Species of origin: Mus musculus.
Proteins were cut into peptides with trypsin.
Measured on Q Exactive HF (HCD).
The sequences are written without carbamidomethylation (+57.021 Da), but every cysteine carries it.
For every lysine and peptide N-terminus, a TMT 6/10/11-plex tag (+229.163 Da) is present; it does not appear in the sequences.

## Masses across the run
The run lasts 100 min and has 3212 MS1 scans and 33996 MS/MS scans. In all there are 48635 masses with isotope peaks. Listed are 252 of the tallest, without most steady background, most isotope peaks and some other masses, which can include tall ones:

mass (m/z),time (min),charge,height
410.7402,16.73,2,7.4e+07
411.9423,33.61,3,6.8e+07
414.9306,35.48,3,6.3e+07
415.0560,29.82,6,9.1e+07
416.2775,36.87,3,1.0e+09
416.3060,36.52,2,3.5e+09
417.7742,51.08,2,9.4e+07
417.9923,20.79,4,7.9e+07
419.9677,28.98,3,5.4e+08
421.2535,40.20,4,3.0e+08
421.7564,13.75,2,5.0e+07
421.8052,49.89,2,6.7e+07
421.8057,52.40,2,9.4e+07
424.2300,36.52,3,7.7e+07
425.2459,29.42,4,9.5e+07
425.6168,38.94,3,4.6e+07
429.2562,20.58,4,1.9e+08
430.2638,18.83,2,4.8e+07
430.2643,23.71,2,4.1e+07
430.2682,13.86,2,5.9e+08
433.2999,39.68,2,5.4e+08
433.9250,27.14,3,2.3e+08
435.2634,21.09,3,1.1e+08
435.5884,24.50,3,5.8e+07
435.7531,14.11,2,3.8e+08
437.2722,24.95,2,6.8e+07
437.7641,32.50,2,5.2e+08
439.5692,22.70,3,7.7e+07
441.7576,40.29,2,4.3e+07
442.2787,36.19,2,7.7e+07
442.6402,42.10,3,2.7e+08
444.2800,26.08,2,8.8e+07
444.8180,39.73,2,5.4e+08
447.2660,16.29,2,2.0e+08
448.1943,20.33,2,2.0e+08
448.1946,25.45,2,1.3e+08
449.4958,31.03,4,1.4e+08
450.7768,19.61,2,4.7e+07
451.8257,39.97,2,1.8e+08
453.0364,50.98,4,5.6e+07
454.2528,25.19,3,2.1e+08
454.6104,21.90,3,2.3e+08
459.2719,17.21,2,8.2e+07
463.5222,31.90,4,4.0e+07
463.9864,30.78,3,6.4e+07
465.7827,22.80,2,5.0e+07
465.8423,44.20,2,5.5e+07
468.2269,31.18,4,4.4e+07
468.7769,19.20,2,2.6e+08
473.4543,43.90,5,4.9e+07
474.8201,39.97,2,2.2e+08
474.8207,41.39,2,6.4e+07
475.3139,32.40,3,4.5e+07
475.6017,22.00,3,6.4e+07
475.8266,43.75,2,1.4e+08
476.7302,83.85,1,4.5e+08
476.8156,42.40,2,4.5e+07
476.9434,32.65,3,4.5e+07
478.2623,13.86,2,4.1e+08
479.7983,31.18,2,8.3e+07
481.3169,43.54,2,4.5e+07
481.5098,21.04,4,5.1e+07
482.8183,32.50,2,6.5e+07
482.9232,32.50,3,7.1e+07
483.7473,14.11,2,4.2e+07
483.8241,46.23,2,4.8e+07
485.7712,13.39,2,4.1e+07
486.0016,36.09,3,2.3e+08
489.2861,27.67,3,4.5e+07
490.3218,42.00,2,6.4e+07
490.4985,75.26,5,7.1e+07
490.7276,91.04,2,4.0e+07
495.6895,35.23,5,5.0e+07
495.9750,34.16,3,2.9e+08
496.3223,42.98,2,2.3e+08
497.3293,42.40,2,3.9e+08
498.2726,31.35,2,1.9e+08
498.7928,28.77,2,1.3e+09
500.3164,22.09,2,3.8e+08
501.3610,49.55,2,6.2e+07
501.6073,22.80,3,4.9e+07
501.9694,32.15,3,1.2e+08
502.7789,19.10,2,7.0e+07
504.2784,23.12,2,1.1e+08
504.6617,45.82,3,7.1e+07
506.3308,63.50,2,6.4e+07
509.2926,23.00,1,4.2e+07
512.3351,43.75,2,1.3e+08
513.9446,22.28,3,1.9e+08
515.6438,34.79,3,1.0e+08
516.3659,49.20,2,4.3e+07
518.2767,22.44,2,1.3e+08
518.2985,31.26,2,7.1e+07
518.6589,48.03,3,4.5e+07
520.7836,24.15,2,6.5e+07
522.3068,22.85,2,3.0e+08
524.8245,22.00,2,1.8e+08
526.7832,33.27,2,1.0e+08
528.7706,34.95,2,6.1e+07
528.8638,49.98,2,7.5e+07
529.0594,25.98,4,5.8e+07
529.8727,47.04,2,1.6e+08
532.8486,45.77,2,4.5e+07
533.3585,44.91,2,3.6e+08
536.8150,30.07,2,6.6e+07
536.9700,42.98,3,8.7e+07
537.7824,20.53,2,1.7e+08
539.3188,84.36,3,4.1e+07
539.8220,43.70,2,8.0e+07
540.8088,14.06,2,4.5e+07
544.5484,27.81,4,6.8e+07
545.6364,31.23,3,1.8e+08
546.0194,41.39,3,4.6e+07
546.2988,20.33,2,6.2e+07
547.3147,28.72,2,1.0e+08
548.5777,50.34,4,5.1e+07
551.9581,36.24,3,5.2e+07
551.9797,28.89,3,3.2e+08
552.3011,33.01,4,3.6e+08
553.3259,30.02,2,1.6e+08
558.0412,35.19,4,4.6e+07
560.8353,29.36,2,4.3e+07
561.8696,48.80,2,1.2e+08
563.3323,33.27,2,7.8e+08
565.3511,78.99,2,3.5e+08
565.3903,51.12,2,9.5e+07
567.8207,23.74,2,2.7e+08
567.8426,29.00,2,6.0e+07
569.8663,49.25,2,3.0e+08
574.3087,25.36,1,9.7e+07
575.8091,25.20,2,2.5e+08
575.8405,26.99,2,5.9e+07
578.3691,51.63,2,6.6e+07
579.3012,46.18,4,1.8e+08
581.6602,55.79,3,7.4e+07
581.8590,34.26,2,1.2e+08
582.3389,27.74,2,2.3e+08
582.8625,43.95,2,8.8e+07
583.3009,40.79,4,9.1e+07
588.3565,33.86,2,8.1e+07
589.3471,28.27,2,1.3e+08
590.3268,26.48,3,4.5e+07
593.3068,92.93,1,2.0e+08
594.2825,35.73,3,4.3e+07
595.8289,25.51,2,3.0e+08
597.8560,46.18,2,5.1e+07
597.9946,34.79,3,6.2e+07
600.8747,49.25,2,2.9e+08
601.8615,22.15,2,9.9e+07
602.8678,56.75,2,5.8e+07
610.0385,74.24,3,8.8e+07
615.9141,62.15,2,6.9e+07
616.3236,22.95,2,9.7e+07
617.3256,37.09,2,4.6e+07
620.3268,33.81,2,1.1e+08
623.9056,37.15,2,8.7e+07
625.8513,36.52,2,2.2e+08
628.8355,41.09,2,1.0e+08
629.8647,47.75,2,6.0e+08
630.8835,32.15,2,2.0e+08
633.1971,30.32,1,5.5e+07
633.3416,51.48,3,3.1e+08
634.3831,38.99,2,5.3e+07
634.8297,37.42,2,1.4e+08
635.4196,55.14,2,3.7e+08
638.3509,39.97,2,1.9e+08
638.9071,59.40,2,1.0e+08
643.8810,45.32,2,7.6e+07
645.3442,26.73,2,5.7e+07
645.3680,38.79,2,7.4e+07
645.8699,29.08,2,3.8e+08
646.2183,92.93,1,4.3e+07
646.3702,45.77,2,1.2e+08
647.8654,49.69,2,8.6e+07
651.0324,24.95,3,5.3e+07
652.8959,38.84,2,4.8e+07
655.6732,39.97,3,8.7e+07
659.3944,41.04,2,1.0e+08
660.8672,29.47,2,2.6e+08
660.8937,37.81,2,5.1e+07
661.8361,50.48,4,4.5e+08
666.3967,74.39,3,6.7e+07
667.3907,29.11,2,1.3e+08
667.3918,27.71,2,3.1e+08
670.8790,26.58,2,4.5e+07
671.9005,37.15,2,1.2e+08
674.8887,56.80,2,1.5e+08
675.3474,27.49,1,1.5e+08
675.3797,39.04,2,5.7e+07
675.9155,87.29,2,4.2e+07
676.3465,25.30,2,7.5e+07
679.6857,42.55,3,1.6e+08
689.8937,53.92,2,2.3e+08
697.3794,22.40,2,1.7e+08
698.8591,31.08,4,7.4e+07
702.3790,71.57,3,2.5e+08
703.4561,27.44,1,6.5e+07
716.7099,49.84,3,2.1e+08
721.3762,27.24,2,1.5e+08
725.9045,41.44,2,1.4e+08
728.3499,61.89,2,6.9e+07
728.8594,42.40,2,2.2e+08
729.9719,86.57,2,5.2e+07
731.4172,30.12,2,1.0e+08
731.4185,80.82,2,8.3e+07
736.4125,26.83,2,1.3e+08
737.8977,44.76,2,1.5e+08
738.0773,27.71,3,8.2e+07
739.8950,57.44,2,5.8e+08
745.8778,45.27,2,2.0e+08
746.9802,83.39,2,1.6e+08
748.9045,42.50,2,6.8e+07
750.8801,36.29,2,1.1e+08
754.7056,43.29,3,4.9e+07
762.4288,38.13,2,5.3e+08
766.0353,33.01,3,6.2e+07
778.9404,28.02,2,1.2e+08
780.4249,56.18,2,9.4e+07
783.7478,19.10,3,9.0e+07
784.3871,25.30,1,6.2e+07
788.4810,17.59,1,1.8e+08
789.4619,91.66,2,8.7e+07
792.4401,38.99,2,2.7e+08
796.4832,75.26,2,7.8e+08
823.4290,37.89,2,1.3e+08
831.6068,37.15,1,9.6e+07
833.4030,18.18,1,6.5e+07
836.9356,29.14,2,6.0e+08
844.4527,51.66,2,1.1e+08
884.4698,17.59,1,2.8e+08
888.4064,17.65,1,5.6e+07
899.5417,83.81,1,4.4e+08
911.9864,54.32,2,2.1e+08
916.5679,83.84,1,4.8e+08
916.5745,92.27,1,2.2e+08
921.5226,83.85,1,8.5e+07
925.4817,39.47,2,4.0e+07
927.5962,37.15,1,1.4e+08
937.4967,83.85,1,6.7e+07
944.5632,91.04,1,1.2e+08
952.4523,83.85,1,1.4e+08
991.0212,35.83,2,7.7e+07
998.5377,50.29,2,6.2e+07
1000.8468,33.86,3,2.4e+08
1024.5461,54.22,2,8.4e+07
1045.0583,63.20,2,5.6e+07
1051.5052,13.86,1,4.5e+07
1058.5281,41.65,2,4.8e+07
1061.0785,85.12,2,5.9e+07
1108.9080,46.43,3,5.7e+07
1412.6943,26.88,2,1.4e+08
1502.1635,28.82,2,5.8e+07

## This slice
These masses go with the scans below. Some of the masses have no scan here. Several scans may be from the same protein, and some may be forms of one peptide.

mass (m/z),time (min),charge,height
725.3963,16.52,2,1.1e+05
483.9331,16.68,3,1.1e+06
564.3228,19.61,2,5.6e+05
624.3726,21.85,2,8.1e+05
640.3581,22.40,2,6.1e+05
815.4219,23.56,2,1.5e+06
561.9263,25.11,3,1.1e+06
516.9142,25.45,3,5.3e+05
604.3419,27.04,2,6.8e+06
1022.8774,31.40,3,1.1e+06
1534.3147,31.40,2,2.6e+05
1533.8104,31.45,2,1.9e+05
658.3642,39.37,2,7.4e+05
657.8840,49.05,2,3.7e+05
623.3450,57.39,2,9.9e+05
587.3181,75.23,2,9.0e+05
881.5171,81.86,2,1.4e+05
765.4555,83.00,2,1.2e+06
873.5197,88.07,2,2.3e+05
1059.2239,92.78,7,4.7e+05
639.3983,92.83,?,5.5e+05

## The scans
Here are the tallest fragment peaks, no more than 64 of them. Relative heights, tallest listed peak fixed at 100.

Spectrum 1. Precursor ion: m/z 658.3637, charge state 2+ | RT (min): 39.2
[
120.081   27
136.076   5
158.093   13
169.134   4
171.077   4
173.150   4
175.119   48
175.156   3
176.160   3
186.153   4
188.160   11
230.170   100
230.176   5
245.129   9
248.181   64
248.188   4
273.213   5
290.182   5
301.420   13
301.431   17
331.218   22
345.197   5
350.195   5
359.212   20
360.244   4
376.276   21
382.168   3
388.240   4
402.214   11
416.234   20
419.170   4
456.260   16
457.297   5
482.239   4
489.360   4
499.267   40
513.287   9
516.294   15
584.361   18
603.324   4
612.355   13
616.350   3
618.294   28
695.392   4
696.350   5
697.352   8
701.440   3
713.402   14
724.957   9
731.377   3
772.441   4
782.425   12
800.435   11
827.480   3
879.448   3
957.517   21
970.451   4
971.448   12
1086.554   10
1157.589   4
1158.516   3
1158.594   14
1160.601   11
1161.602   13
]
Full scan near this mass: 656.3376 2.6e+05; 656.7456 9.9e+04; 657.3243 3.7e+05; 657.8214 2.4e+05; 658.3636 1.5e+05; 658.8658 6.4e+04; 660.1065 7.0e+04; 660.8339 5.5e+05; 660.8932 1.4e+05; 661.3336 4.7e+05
Peak identities:
120.081  immonium F
158.093  y1-NH3
175.119  y1
230.170  tag ion
331.218  a1
359.212  b1
388.240  a2
402.214  y3-NH3
416.234  b2
499.267  y4-NH3
513.287  b3
516.294  y4
584.361  a4
603.324  y5
612.355  b4
695.392  b5-H2O
713.402  b5
772.441  a6
782.425  b6-H2O
800.435  b6
957.517  y9
Putative IDs:
* EGPVTSPPFR	almost certain

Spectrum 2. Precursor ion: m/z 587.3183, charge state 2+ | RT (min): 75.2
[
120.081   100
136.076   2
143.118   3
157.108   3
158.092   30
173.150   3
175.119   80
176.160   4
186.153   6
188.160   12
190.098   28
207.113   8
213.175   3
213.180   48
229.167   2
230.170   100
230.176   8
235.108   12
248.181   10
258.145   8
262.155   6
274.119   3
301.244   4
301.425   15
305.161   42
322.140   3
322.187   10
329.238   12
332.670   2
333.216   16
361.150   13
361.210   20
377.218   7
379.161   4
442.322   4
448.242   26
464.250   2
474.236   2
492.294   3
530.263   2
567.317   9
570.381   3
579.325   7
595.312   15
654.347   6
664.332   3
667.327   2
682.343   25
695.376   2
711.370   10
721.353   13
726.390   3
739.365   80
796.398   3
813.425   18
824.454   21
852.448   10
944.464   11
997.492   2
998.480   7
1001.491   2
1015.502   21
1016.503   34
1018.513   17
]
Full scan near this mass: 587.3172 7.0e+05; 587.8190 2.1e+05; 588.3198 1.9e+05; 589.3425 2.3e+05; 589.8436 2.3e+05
Peak identities:
120.081  immonium F
157.108  y1-H2O
158.092  y1-NH3
175.119  y1
207.113  int(SF-CO)
230.170  tag ion
235.108  int(SF)
258.145  int(SGI)
305.161  y2-NH3
322.140  int(SFS)
322.187  y2
333.216  a1
361.210  b1
379.161  int(SFSG)
448.242  b2
492.294  y4
567.317  a3
579.325  y5
595.312  b3
654.347  a4
664.332  b4-H2O
682.343  b4
711.370  a5
721.353  b5-H2O
726.390  y6
739.365  b5
796.398  y7-NH3
813.425  y7
824.454  a6
852.448  b6
Putative IDs:
* MSFSGIFR	almost certain

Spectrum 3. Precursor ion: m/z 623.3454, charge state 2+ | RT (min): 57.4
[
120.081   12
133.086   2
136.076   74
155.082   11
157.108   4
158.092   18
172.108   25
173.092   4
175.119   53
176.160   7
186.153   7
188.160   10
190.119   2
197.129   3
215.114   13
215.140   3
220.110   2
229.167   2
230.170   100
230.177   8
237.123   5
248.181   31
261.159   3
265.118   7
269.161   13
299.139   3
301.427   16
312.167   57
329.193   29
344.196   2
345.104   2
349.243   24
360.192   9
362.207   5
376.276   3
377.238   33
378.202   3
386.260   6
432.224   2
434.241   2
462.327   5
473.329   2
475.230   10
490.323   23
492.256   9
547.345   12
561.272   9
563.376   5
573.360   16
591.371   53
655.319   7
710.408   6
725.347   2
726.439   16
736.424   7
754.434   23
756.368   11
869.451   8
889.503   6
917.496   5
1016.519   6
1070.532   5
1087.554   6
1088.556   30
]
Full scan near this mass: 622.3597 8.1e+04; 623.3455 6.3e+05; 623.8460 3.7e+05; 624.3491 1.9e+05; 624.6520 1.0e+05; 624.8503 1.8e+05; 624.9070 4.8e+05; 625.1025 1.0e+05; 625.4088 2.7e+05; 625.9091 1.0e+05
Peak identities:
120.081  immonium F
136.076  immonium Y
155.082  int(PG)
157.108  y1-H2O
158.092  y1-NH3
175.119  y1
197.129  int(LT-H2O)
215.114  y2-NH3
215.140  int(LT)
230.170  tag ion
237.123  int(TY-CO)
265.118  int(TY)
312.167  y3-NH3
329.193  y3
349.243  a1
360.192  int(LTY-H2O)
377.238  b1
378.202  int(LTY)
462.327  a2
475.230  y4-NH3
490.323  b2
492.256  y4
563.376  a3
573.360  b3-H2O
591.371  b3
655.319  y5
726.439  a4
736.424  b4-H2O
754.434  b4
756.368  y6
869.451  y7
889.503  a5
917.496  b5
Putative IDs:
* FLTYYPGR	almost certain

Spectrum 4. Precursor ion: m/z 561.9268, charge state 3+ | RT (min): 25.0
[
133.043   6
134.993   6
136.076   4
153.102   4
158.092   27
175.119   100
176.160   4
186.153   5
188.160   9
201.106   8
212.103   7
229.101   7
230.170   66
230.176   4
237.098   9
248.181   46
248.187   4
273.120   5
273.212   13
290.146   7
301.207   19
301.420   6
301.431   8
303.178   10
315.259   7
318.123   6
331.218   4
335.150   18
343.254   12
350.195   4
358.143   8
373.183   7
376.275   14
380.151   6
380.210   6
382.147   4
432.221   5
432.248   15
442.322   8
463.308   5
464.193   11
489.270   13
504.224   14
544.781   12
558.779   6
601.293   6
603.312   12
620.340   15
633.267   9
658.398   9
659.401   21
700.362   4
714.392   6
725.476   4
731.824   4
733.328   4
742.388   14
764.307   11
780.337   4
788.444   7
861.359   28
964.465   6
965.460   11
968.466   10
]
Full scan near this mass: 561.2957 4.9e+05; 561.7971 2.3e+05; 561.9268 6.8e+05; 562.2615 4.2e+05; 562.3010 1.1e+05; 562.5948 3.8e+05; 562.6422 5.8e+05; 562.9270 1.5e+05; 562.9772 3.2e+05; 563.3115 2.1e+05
Peak identities:
158.092  y1-NH3
175.119  y1
230.170  tag ion
273.120  y2-NH3
273.212  a1
290.146  y2
301.207  b1
358.143  int(PME)
380.210  b5^2
432.248  b2
489.270  b3
504.224  y4-CH4SO
558.779  b8^2
603.312  b4
633.267  y5-CH4SO
742.388  b5-NH3
764.307  y6-CH4SO
861.359  y7-CH4SO
Putative IDs:
* AMGNRPMEM(ox)MDR	more likely than not
* AMGNRPMEMM(ox)DR	less likely
* AMGNRPM(ox)EMMDR	less likely

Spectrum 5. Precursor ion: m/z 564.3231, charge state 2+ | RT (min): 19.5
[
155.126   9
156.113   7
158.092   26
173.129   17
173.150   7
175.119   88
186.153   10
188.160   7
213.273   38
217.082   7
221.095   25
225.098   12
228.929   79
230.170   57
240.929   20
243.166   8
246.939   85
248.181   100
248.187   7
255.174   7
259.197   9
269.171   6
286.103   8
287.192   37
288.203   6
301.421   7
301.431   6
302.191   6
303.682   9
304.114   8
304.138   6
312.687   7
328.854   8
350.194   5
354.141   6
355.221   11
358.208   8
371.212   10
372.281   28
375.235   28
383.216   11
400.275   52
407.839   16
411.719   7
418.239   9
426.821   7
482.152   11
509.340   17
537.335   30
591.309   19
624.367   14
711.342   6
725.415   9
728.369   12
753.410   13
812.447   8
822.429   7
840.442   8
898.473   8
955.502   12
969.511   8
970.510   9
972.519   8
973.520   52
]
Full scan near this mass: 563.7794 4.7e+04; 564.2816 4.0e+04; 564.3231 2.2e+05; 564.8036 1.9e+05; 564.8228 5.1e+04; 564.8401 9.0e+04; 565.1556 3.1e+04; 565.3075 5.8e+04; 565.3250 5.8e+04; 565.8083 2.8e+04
Peak identities:
158.092  y1-NH3
175.119  y1
230.170  tag ion
259.197  a1
286.103  int(SES-H2O)
287.192  b1
288.203  y2
303.682  b4-H2O^2
304.114  int(SES)
312.687  b4^2
354.141  int(HSE)
358.208  y3-NH3
372.281  a2
375.235  y3
400.275  b2
411.719  b6-H2O^2
509.340  a3
537.335  b3
591.309  y5
624.367  b4
711.342  y6-NH3
725.415  a5
728.369  y6
753.410  b5
812.447  a6
822.429  b6-H2O
840.442  b6
Putative IDs:
* GIHSESLR	almost certain

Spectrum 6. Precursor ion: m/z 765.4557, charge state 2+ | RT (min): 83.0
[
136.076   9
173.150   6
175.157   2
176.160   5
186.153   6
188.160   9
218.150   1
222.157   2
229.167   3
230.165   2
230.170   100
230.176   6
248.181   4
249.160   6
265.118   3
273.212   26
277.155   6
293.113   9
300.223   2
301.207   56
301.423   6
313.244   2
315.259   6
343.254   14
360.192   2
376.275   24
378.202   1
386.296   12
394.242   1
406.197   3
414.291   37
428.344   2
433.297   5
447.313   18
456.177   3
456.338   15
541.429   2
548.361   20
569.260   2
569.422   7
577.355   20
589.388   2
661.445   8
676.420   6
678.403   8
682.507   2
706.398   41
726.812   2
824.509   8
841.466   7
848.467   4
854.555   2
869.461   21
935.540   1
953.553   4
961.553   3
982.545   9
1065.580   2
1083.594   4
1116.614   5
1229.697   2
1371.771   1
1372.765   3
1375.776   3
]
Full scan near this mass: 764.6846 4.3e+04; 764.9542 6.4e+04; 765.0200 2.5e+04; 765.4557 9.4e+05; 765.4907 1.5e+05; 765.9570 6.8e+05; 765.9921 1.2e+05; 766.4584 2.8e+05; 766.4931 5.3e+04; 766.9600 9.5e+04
Peak identities:
136.076  immonium Y
230.170  tag ion
249.160  int(LY-CO)
265.118  int(YE-CO)
273.212  a1
277.155  int(LY)
293.113  int(YE)
301.207  b1
360.192  int(YLT-H2O)
376.275  y1
378.202  int(YLT)
386.296  a2
406.197  int(LYE)
414.291  b2
447.313  y2
456.177  int(YEY)
548.361  y3
569.260  int(LYEY)
577.355  b3
661.445  y4
678.403  a4
706.398  b4
824.509  y5
841.466  a5
869.461  b5
935.540  y6-H2O
953.553  y6
982.545  b6
1065.580  b7-H2O
1083.594  b7
1116.614  y7
1229.697  y8
Putative IDs:
* ALYEYLTAK	almost certain

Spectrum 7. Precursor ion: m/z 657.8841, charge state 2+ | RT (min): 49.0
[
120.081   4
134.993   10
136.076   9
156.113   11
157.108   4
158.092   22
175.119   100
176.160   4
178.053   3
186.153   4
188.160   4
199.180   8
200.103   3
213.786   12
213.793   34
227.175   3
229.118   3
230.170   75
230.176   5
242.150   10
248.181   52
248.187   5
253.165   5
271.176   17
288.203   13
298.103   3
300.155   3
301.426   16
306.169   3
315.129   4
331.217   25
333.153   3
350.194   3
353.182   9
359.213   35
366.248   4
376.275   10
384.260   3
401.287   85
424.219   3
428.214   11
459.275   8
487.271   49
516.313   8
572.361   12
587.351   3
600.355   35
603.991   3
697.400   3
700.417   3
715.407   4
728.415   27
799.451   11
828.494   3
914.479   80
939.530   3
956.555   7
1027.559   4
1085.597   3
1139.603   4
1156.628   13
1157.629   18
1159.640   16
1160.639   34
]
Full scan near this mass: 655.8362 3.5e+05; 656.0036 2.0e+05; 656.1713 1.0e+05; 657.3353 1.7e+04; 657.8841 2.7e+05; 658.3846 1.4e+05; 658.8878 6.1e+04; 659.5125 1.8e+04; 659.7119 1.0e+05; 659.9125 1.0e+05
Peak identities:
157.108  y1-H2O
158.092  y1-NH3
175.119  y1
199.180  int(LL-CO)
200.103  int(QA)
227.175  int(LL)
229.118  int(DL)
230.170  tag ion
242.150  int(QL)
271.176  y2-NH3
288.203  y2
300.155  int(ADL)
315.129  int(QAD)
331.217  a1
359.213  b1
384.260  y3-NH3
401.287  y3
428.214  int(LQAD)
459.275  a2
487.271  b2
516.313  y4
572.361  a3
587.351  y5
600.355  b3
697.400  y6-H2O
700.417  a4
715.407  y6
728.415  b4
799.451  b5
828.494  y7
914.479  b6
939.530  y8-NH3
956.555  y8
1027.559  b7
Putative IDs:
* EQLQADLLR	almost certain

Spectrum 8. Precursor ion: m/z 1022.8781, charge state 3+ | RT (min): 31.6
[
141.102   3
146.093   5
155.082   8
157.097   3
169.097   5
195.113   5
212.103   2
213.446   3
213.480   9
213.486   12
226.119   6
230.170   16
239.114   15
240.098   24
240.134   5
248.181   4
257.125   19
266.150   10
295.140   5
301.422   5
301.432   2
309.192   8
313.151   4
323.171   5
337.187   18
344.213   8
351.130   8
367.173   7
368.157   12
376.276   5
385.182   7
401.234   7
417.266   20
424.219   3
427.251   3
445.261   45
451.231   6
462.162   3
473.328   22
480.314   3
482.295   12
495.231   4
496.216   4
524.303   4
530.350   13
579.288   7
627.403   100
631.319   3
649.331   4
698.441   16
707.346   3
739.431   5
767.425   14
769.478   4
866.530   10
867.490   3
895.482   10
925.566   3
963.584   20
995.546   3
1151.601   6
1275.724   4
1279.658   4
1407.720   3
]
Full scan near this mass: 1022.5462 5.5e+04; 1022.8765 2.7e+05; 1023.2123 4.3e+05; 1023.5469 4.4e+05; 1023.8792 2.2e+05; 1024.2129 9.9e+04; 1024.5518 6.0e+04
Peak identities:
141.102  int(PA-CO)
155.082  int(PG)
169.097  int(PA)
195.113  int(PP)
226.119  int(PQ)
230.170  tag ion
240.134  int(PAA)
257.125  int(QQ)
266.150  int(PPA)
313.151  int(PGAS)
323.171  int(PPQ)
337.187  int(PPAA)
344.213  b2
376.276  y1
385.182  int(QQQ)
417.266  a3
424.219  int(TPPQ)
427.251  b3-H2O
445.261  b3
451.231  int(PPQQ)
473.328  y2
482.295  y8^2
524.303  b4-H2O
530.350  y3
579.288  int(PPQQQ)
627.403  y4
698.441  y5
707.346  int(PPQQQQ)
739.431  a6
767.425  b6
769.478  y6
866.530  y7
867.490  a7
895.482  b7
963.584  y8
1151.601  b9
1275.724  y12
1279.658  b10
1407.720  b11
Putative IDs:
* GGTPPQQQQQQQQQPGASPPAAPGPK	almost certain

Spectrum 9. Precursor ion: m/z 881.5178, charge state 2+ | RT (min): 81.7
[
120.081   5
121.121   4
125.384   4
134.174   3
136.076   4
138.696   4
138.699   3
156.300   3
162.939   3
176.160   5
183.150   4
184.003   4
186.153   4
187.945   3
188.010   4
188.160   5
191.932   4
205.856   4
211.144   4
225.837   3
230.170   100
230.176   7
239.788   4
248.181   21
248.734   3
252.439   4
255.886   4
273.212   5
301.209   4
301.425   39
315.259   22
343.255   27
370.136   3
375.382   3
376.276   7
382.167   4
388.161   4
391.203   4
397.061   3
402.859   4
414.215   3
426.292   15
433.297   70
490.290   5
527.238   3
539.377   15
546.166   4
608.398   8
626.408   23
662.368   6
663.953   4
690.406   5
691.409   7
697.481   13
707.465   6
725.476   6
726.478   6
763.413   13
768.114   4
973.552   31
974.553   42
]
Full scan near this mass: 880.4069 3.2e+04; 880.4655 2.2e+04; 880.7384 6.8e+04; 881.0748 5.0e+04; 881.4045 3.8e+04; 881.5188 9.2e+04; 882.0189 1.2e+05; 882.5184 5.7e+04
Peak identities:
230.170  tag ion
315.259  a1
343.255  b1
376.276  y1
426.292  b2-CH4SO
433.297  y2
490.290  b2
539.377  b3-CH4SO
626.408  b4-CH4SO
662.368  y4
690.406  b4
725.476  b5-CH4SO
763.413  y5
973.552  y7
Putative IDs:
* LM(ox)LSVPLTNDGK	almost certain

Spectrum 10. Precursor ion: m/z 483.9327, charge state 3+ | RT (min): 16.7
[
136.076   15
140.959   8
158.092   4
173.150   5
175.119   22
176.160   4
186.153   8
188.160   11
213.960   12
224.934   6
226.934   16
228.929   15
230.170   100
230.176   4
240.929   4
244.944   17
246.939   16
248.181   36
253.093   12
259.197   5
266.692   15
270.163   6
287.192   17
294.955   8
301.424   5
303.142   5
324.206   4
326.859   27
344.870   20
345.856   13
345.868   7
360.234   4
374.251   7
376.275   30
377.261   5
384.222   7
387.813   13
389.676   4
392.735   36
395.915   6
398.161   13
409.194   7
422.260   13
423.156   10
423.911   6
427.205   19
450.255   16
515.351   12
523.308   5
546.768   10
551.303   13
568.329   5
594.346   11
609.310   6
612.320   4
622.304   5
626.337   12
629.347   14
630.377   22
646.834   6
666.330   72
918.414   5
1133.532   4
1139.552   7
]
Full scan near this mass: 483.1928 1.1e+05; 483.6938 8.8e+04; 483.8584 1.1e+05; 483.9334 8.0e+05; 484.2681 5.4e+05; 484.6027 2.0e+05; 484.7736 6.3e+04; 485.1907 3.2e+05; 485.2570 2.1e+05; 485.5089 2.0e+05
Peak identities:
136.076  immonium Y
230.170  tag ion
259.197  a1
266.692  y2^2
287.192  b1
324.206  y3^2
376.275  y1
384.222  y4-NH3^2
392.735  y4^2
409.194  int(HDR)
422.260  a2
450.255  b2
515.351  y2-NH3
523.308  a3
551.303  b3
630.377  y3-NH3
666.330  b4
918.414  b6
Putative IDs:
* GYTDHDRK	almost certain

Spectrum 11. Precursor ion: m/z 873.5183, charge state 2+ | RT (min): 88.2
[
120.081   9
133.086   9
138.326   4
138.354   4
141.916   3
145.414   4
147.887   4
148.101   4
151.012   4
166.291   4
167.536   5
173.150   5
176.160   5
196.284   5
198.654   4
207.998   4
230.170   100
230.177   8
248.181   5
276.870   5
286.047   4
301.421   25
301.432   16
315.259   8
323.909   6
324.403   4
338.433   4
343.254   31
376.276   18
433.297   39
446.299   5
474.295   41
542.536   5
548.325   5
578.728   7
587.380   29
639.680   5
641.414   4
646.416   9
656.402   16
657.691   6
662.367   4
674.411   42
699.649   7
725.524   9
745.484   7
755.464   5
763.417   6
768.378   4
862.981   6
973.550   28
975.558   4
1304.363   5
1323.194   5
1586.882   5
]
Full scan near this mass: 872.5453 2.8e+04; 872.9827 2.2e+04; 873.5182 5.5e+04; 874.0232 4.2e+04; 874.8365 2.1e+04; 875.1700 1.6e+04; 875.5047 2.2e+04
Compared with scan 9, the neutral mass is about 16.00 Da lighter. The peaks in common include that scan's b1, y1, y2, y4, y5 and y7. Shifted by that mass: that scan's b2 to 474.295, b4 to 674.411.
Peak identities:
230.170  tag ion
315.259  a1
343.254  b1
376.276  y1
433.297  y2
446.299  a2
474.295  b2
548.325  y3
587.380  b3
646.416  a4
656.402  b4-H2O
662.367  y4
674.411  b4
755.464  b5-H2O
763.417  y5
973.550  y7
Putative IDs:
* LMLSVPLTNDGK	almost certain

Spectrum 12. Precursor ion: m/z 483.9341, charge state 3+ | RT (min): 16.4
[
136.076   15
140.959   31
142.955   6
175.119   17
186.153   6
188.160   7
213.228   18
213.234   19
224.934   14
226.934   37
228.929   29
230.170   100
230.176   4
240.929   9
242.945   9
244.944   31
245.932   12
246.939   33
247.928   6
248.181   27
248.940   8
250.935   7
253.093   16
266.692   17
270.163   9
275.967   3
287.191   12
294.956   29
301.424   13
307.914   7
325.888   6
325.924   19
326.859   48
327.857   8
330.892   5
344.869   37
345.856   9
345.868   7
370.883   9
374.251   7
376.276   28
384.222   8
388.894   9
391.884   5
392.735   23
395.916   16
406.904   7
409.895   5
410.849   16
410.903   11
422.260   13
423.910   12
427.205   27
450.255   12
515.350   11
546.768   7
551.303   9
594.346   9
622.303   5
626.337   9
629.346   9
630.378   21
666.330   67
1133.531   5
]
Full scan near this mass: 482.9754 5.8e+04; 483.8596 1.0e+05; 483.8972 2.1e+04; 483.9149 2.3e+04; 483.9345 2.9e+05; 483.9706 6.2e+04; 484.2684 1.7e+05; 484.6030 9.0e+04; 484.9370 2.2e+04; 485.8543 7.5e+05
Same precursor as scan 10 and at about the same time. Shared peaks include scan 10's b1, b2, b3, b4, y1, y2^2 and y4^2.
Peak identities:
136.076  immonium Y
230.170  tag ion
266.692  y2^2
287.191  b1
376.276  y1
384.222  y4-NH3^2
392.735  y4^2
422.260  a2
450.255  b2
515.350  y2-NH3
551.303  b3
630.378  y3-NH3
666.330  b4
Putative IDs:
* GYTDHDRK	almost certain

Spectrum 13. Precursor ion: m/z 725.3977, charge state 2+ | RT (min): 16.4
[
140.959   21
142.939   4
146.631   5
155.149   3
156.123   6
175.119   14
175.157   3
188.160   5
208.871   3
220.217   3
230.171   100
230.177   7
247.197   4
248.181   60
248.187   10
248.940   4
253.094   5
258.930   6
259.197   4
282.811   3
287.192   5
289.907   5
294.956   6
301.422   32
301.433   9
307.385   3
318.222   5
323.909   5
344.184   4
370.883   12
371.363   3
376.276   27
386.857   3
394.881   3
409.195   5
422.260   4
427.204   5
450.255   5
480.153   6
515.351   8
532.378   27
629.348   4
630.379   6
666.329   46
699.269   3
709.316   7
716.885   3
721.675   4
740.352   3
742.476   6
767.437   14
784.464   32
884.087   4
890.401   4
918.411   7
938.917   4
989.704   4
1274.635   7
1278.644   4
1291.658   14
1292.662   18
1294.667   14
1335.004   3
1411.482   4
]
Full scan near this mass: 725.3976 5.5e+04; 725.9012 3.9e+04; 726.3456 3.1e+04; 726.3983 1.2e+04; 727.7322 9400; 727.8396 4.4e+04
The same neutral mass as scan 12, in a different charge state and at about the same time. The peaks in common include that scan's b1, b2, b4 and y1.
Peak identities:
230.171  tag ion
259.197  a1
287.192  b1
376.276  y1
409.195  int(HDR)
422.260  a2
450.255  b2
515.351  y2-NH3
532.378  y2
630.379  y3-NH3
666.329  b4
716.885  parent-NH3^2
767.437  y4-NH3
784.464  y4
918.411  b6
Putative IDs:
* GYTDHDRK	highly likely

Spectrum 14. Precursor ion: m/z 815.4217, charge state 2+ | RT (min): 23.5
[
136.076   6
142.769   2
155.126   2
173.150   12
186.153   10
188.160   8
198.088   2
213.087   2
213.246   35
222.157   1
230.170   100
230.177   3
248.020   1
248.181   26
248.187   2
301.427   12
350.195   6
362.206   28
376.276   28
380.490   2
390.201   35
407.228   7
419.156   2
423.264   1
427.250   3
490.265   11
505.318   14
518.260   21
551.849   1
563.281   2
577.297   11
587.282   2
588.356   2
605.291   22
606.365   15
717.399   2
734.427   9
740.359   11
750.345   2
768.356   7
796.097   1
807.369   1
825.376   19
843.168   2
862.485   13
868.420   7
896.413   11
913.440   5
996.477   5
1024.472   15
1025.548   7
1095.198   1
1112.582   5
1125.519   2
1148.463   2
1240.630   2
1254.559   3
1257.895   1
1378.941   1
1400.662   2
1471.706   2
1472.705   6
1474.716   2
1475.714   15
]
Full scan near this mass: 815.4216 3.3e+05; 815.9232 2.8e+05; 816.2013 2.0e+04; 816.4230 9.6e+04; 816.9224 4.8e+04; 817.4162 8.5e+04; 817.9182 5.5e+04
Peak identities:
136.076  immonium Y
230.170  tag ion
362.206  a1
376.276  y1
390.201  b1
490.265  a2
505.318  y2
518.260  b2
577.297  a3
587.282  b3-H2O
588.356  y3-H2O
605.291  b3
606.365  y3
717.399  y4-NH3
734.427  y4
740.359  a4
750.345  b4-H2O
768.356  b4
807.369  b5-H2O
825.376  b5
862.485  y6
868.420  a6
896.413  b6
996.477  a7
1024.472  b7
1025.548  y7
1112.582  y8
1125.519  b8
1240.630  y9
1254.559  b9
Putative IDs:
* CQSYGAQTEK	almost certain

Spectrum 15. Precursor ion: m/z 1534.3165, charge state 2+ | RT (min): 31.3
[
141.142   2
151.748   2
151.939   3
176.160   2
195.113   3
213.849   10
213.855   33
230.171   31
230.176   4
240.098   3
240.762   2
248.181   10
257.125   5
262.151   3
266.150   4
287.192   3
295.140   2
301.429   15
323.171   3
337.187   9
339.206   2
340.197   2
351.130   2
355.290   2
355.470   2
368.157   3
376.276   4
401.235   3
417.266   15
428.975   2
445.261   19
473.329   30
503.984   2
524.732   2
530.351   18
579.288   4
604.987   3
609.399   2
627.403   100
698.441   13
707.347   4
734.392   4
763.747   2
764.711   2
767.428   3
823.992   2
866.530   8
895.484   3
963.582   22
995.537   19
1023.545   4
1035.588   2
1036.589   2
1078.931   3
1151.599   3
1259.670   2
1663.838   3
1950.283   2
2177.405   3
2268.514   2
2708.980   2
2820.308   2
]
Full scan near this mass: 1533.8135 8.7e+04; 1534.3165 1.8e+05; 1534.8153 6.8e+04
Peak identities:
195.113  int(PP)
230.171  tag ion
257.125  int(QQ)
266.150  int(PPA)
287.192  b1
323.171  int(PPQ)
337.187  int(PPAA)
376.276  y1
417.266  a3
445.261  b3
473.329  y2
530.351  y3
579.288  int(PPQQQ)
627.403  y4
698.441  y5
707.347  int(PPQQQQ)
767.428  b6
866.530  y7
895.484  b7
963.582  y8
1023.545  b8
1151.599  b9
1663.838  b13
Putative IDs:
* GGTPPQQQQQQQQQPGASPPAAPGPK selected as M+1	almost certain

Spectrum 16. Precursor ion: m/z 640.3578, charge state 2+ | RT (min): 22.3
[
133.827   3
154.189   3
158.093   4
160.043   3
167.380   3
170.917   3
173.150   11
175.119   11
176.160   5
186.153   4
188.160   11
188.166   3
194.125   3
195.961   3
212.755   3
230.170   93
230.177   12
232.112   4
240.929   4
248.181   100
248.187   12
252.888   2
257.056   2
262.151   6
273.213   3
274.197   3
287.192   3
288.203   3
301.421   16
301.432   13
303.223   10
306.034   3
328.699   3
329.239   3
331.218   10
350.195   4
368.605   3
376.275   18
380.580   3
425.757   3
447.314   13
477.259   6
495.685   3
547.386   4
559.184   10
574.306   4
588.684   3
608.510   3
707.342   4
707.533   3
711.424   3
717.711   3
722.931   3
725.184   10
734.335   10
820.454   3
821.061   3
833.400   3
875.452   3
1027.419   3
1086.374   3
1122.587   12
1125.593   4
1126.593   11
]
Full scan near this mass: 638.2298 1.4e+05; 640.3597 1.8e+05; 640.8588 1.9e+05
Peak identities:
230.170  tag ion
303.223  a1
331.218  b1
376.275  y1
447.314  y2
574.306  b3
734.335  b4
820.454  y5
833.400  b5
Putative IDs:
* TENCVAK	highly likely

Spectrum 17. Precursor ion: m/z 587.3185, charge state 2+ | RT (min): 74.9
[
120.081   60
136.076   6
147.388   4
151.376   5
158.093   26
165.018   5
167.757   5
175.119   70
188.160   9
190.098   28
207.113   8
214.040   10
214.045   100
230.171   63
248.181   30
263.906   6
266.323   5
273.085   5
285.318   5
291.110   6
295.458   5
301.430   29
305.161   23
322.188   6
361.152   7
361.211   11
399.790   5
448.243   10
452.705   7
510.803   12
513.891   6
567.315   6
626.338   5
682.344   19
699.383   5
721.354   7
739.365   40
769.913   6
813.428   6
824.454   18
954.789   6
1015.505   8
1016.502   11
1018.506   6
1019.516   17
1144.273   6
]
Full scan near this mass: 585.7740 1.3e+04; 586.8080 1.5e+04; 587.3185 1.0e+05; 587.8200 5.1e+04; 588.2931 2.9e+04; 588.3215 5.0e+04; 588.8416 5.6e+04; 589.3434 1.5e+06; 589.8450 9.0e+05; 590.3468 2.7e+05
The same precursor as scan 2 and at about the same time. Recurring here: scan 2's b1, b2, b4, b5, y1, y2 and y7.
Peak identities:
120.081  immonium F
158.093  y1-NH3
175.119  y1
230.171  tag ion
305.161  y2-NH3
322.188  y2
361.211  b1
448.243  b2
567.315  a3
682.344  b4
721.354  b5-H2O
739.365  b5
813.428  y7
Putative IDs:
* MSFSGIFR	almost certain

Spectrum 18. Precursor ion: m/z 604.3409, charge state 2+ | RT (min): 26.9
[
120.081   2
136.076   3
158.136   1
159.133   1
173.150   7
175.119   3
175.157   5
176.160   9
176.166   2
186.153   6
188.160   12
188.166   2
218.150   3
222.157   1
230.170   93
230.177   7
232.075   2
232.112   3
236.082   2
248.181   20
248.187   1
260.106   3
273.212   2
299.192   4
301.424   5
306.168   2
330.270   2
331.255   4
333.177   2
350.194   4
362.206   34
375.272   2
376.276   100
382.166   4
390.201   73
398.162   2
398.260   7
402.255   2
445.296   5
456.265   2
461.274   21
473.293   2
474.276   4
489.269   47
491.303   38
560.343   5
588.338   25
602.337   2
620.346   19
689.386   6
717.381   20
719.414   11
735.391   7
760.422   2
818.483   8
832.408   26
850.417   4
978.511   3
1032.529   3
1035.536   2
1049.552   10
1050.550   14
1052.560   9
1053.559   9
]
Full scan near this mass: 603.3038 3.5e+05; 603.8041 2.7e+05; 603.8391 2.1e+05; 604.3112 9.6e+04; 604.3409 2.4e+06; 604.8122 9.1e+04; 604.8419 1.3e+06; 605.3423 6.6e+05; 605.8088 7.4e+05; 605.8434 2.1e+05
Peak identities:
230.170  tag ion
376.276  y1
461.274  a3
473.293  y2-H2O
474.276  y2-NH3
489.269  b3
491.303  y2
560.343  a4
588.338  b4
602.337  y3-H2O
620.346  y3
689.386  a5
717.381  b5
719.414  y4
832.408  b6
Putative IDs:
* MAGVEDK	highly likely

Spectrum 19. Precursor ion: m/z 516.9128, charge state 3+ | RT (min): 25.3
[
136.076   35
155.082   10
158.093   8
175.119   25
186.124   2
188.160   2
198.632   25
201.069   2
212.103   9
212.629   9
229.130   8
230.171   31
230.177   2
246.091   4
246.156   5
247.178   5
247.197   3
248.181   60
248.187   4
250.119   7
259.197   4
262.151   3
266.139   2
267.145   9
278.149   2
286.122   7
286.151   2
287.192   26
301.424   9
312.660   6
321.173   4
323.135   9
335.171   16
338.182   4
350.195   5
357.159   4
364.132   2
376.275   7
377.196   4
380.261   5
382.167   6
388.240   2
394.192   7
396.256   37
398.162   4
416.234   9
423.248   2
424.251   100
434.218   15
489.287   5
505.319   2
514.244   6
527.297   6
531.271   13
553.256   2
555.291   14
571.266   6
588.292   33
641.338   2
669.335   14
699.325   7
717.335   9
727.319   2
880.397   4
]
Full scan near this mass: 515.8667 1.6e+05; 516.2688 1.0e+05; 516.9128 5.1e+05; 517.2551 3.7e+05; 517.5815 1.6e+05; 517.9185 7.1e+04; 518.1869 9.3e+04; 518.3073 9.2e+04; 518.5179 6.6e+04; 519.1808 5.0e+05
Peak identities:
136.076  immonium Y
155.082  int(GP)
158.093  y1-NH3
175.119  y1
212.103  int(GPG)
212.629  b2^2
229.130  y2-NH3
230.171  tag ion
246.091  int(MN)
246.156  y2
259.197  a1
266.139  y5^2
278.149  b3^2
286.122  int(PGM)
287.192  b1
335.171  b4^2
357.159  int(PGMA)
377.196  y3
396.256  a2
424.251  b2
434.218  y4
514.244  y5-NH3
527.297  a3
531.271  y5
555.291  b3
571.266  y6-NH3
588.292  y6
641.338  a4
669.335  b4
699.325  y7-H2O
717.335  y7
880.397  y8
Putative IDs:
* GHMNYEGPGMAR	almost certain

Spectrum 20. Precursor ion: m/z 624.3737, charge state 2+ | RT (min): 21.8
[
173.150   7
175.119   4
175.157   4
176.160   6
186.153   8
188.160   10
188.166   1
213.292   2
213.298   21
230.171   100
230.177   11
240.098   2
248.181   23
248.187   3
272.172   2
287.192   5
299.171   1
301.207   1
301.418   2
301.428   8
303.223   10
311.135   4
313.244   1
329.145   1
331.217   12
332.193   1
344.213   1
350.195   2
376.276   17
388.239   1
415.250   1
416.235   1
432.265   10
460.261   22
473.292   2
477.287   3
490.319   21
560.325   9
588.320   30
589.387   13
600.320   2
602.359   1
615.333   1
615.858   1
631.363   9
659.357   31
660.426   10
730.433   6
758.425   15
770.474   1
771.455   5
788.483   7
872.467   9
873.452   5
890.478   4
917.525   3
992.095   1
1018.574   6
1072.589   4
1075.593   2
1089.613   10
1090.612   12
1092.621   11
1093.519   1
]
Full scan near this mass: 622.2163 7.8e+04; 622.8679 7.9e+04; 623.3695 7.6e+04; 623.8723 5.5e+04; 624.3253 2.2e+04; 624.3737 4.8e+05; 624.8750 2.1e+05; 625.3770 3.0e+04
Peak identities:
230.171  tag ion
299.171  int(QAV)
303.223  a1
311.135  int(EQA-H2O)
329.145  int(EQA)
331.217  b1
376.276  y1
432.265  a2
460.261  b2
473.292  y2-NH3
490.319  y2
560.325  a3
588.320  b3
589.387  y3
615.858  parent-NH3^2
631.363  a4
659.357  b4
660.426  y4
730.433  a5
758.425  b5
771.455  y5-NH3
788.483  y5
872.467  b6
917.525  y6
Putative IDs:
* TEQAVNK	almost certain

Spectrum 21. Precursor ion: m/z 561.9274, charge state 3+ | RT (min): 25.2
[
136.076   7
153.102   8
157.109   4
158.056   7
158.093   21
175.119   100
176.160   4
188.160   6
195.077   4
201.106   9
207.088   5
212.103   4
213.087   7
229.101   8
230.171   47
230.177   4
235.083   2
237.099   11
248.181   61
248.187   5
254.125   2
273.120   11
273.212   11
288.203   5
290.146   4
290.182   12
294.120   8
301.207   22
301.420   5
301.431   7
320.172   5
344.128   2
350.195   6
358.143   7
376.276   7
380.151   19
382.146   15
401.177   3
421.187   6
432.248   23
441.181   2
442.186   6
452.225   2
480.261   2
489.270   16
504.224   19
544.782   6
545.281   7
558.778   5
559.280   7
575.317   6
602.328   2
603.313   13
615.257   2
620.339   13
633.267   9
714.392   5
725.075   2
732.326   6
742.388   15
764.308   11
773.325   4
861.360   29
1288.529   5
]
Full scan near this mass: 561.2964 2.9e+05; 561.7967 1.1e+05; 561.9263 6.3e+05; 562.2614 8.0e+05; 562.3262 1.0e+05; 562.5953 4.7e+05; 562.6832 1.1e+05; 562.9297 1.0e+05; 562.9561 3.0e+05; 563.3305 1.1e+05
Peak identities:
157.109  y1-H2O
158.093  y1-NH3
175.119  y1
230.171  tag ion
273.120  y2-NH3
273.212  a1
290.146  y2
301.207  b1
358.143  int(PME)
421.187  y3
432.248  b2
489.270  b3
504.224  y4-CH4SO
558.778  b8^2
559.280  b8^2 isotope
575.317  a4
603.313  b4
633.267  y5-CH4SO
742.388  b5-NH3
764.308  y6-CH4SO
861.360  y7-CH4SO
Putative IDs:
* AMGNRPMEM(ox)MDR	more likely than not
* AMGNRPM(ox)EMMDR	less likely

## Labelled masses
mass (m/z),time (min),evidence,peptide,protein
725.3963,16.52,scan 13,GYTDHDRK,Pde2a
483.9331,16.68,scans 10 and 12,GYTDHDRK,Pde2a
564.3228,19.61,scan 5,GIHSESLR,Hap1
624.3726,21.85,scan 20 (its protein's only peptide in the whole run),TEQAVNK,Pnpla8 (rests on one peptide)
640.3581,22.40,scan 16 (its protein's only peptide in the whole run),TENCVAK,Btrc (rests on one peptide)
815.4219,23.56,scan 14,CQSYGAQTEK,Hap1
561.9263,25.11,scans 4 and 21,AMGNRPMEM(ox)MDR (site uncertain),Pde2a
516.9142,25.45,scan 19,GHMNYEGPGMAR,Wnk1
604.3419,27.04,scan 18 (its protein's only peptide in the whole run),MAGVEDK,Dnah6 (rests on one peptide)
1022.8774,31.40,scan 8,GGTPPQQQQQQQQQPGASPPAAPGPK,Gls
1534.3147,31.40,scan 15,GGTPPQQQQQQQQQPGASPPAAPGPK selected as M+1,Gls
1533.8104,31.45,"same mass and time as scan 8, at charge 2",GGTPPQQQQQQQQQPGASPPAAPGPK,Gls
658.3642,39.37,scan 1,EGPVTSPPFR,Wnk1
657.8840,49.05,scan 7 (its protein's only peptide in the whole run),EQLQADLLR,Jakmip1 (rests on one peptide)
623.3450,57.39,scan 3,FLTYYPGR,Cdk11b
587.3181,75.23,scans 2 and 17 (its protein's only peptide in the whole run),MSFSGIFR,Prkag2 (rests on one peptide)
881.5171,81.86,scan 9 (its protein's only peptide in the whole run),LM(ox)LSVPLTNDGK,Appl2 (rests on one peptide)
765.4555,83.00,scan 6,ALYEYLTAK,Lrpprc
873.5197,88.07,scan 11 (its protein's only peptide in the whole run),LMLSVPLTNDGK,Appl2 (rests on one peptide)
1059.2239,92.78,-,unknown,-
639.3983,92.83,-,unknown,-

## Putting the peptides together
- Scans 1 and 19: 2 peptides of Serine/threonine-protein kinase WNK1 (Wnk1, P83741). These scans cover residues 1968-1977 and 2267-2278 of its 2377 residues.
- Scans 4, 10, 12, 13 and 21: 2 peptides of cGMP-dependent 3',5'-cyclic phosphodiesterase (Pde2a, Q922S4). These scans cover residues 216-223 and 838-849 of its 939 residues.
- Scans 5 and 14: 2 peptides of Huntingtin-associated protein 1 (Hap1, O35668). These scans cover residues 351-360 and 370-377 of its 628 residues.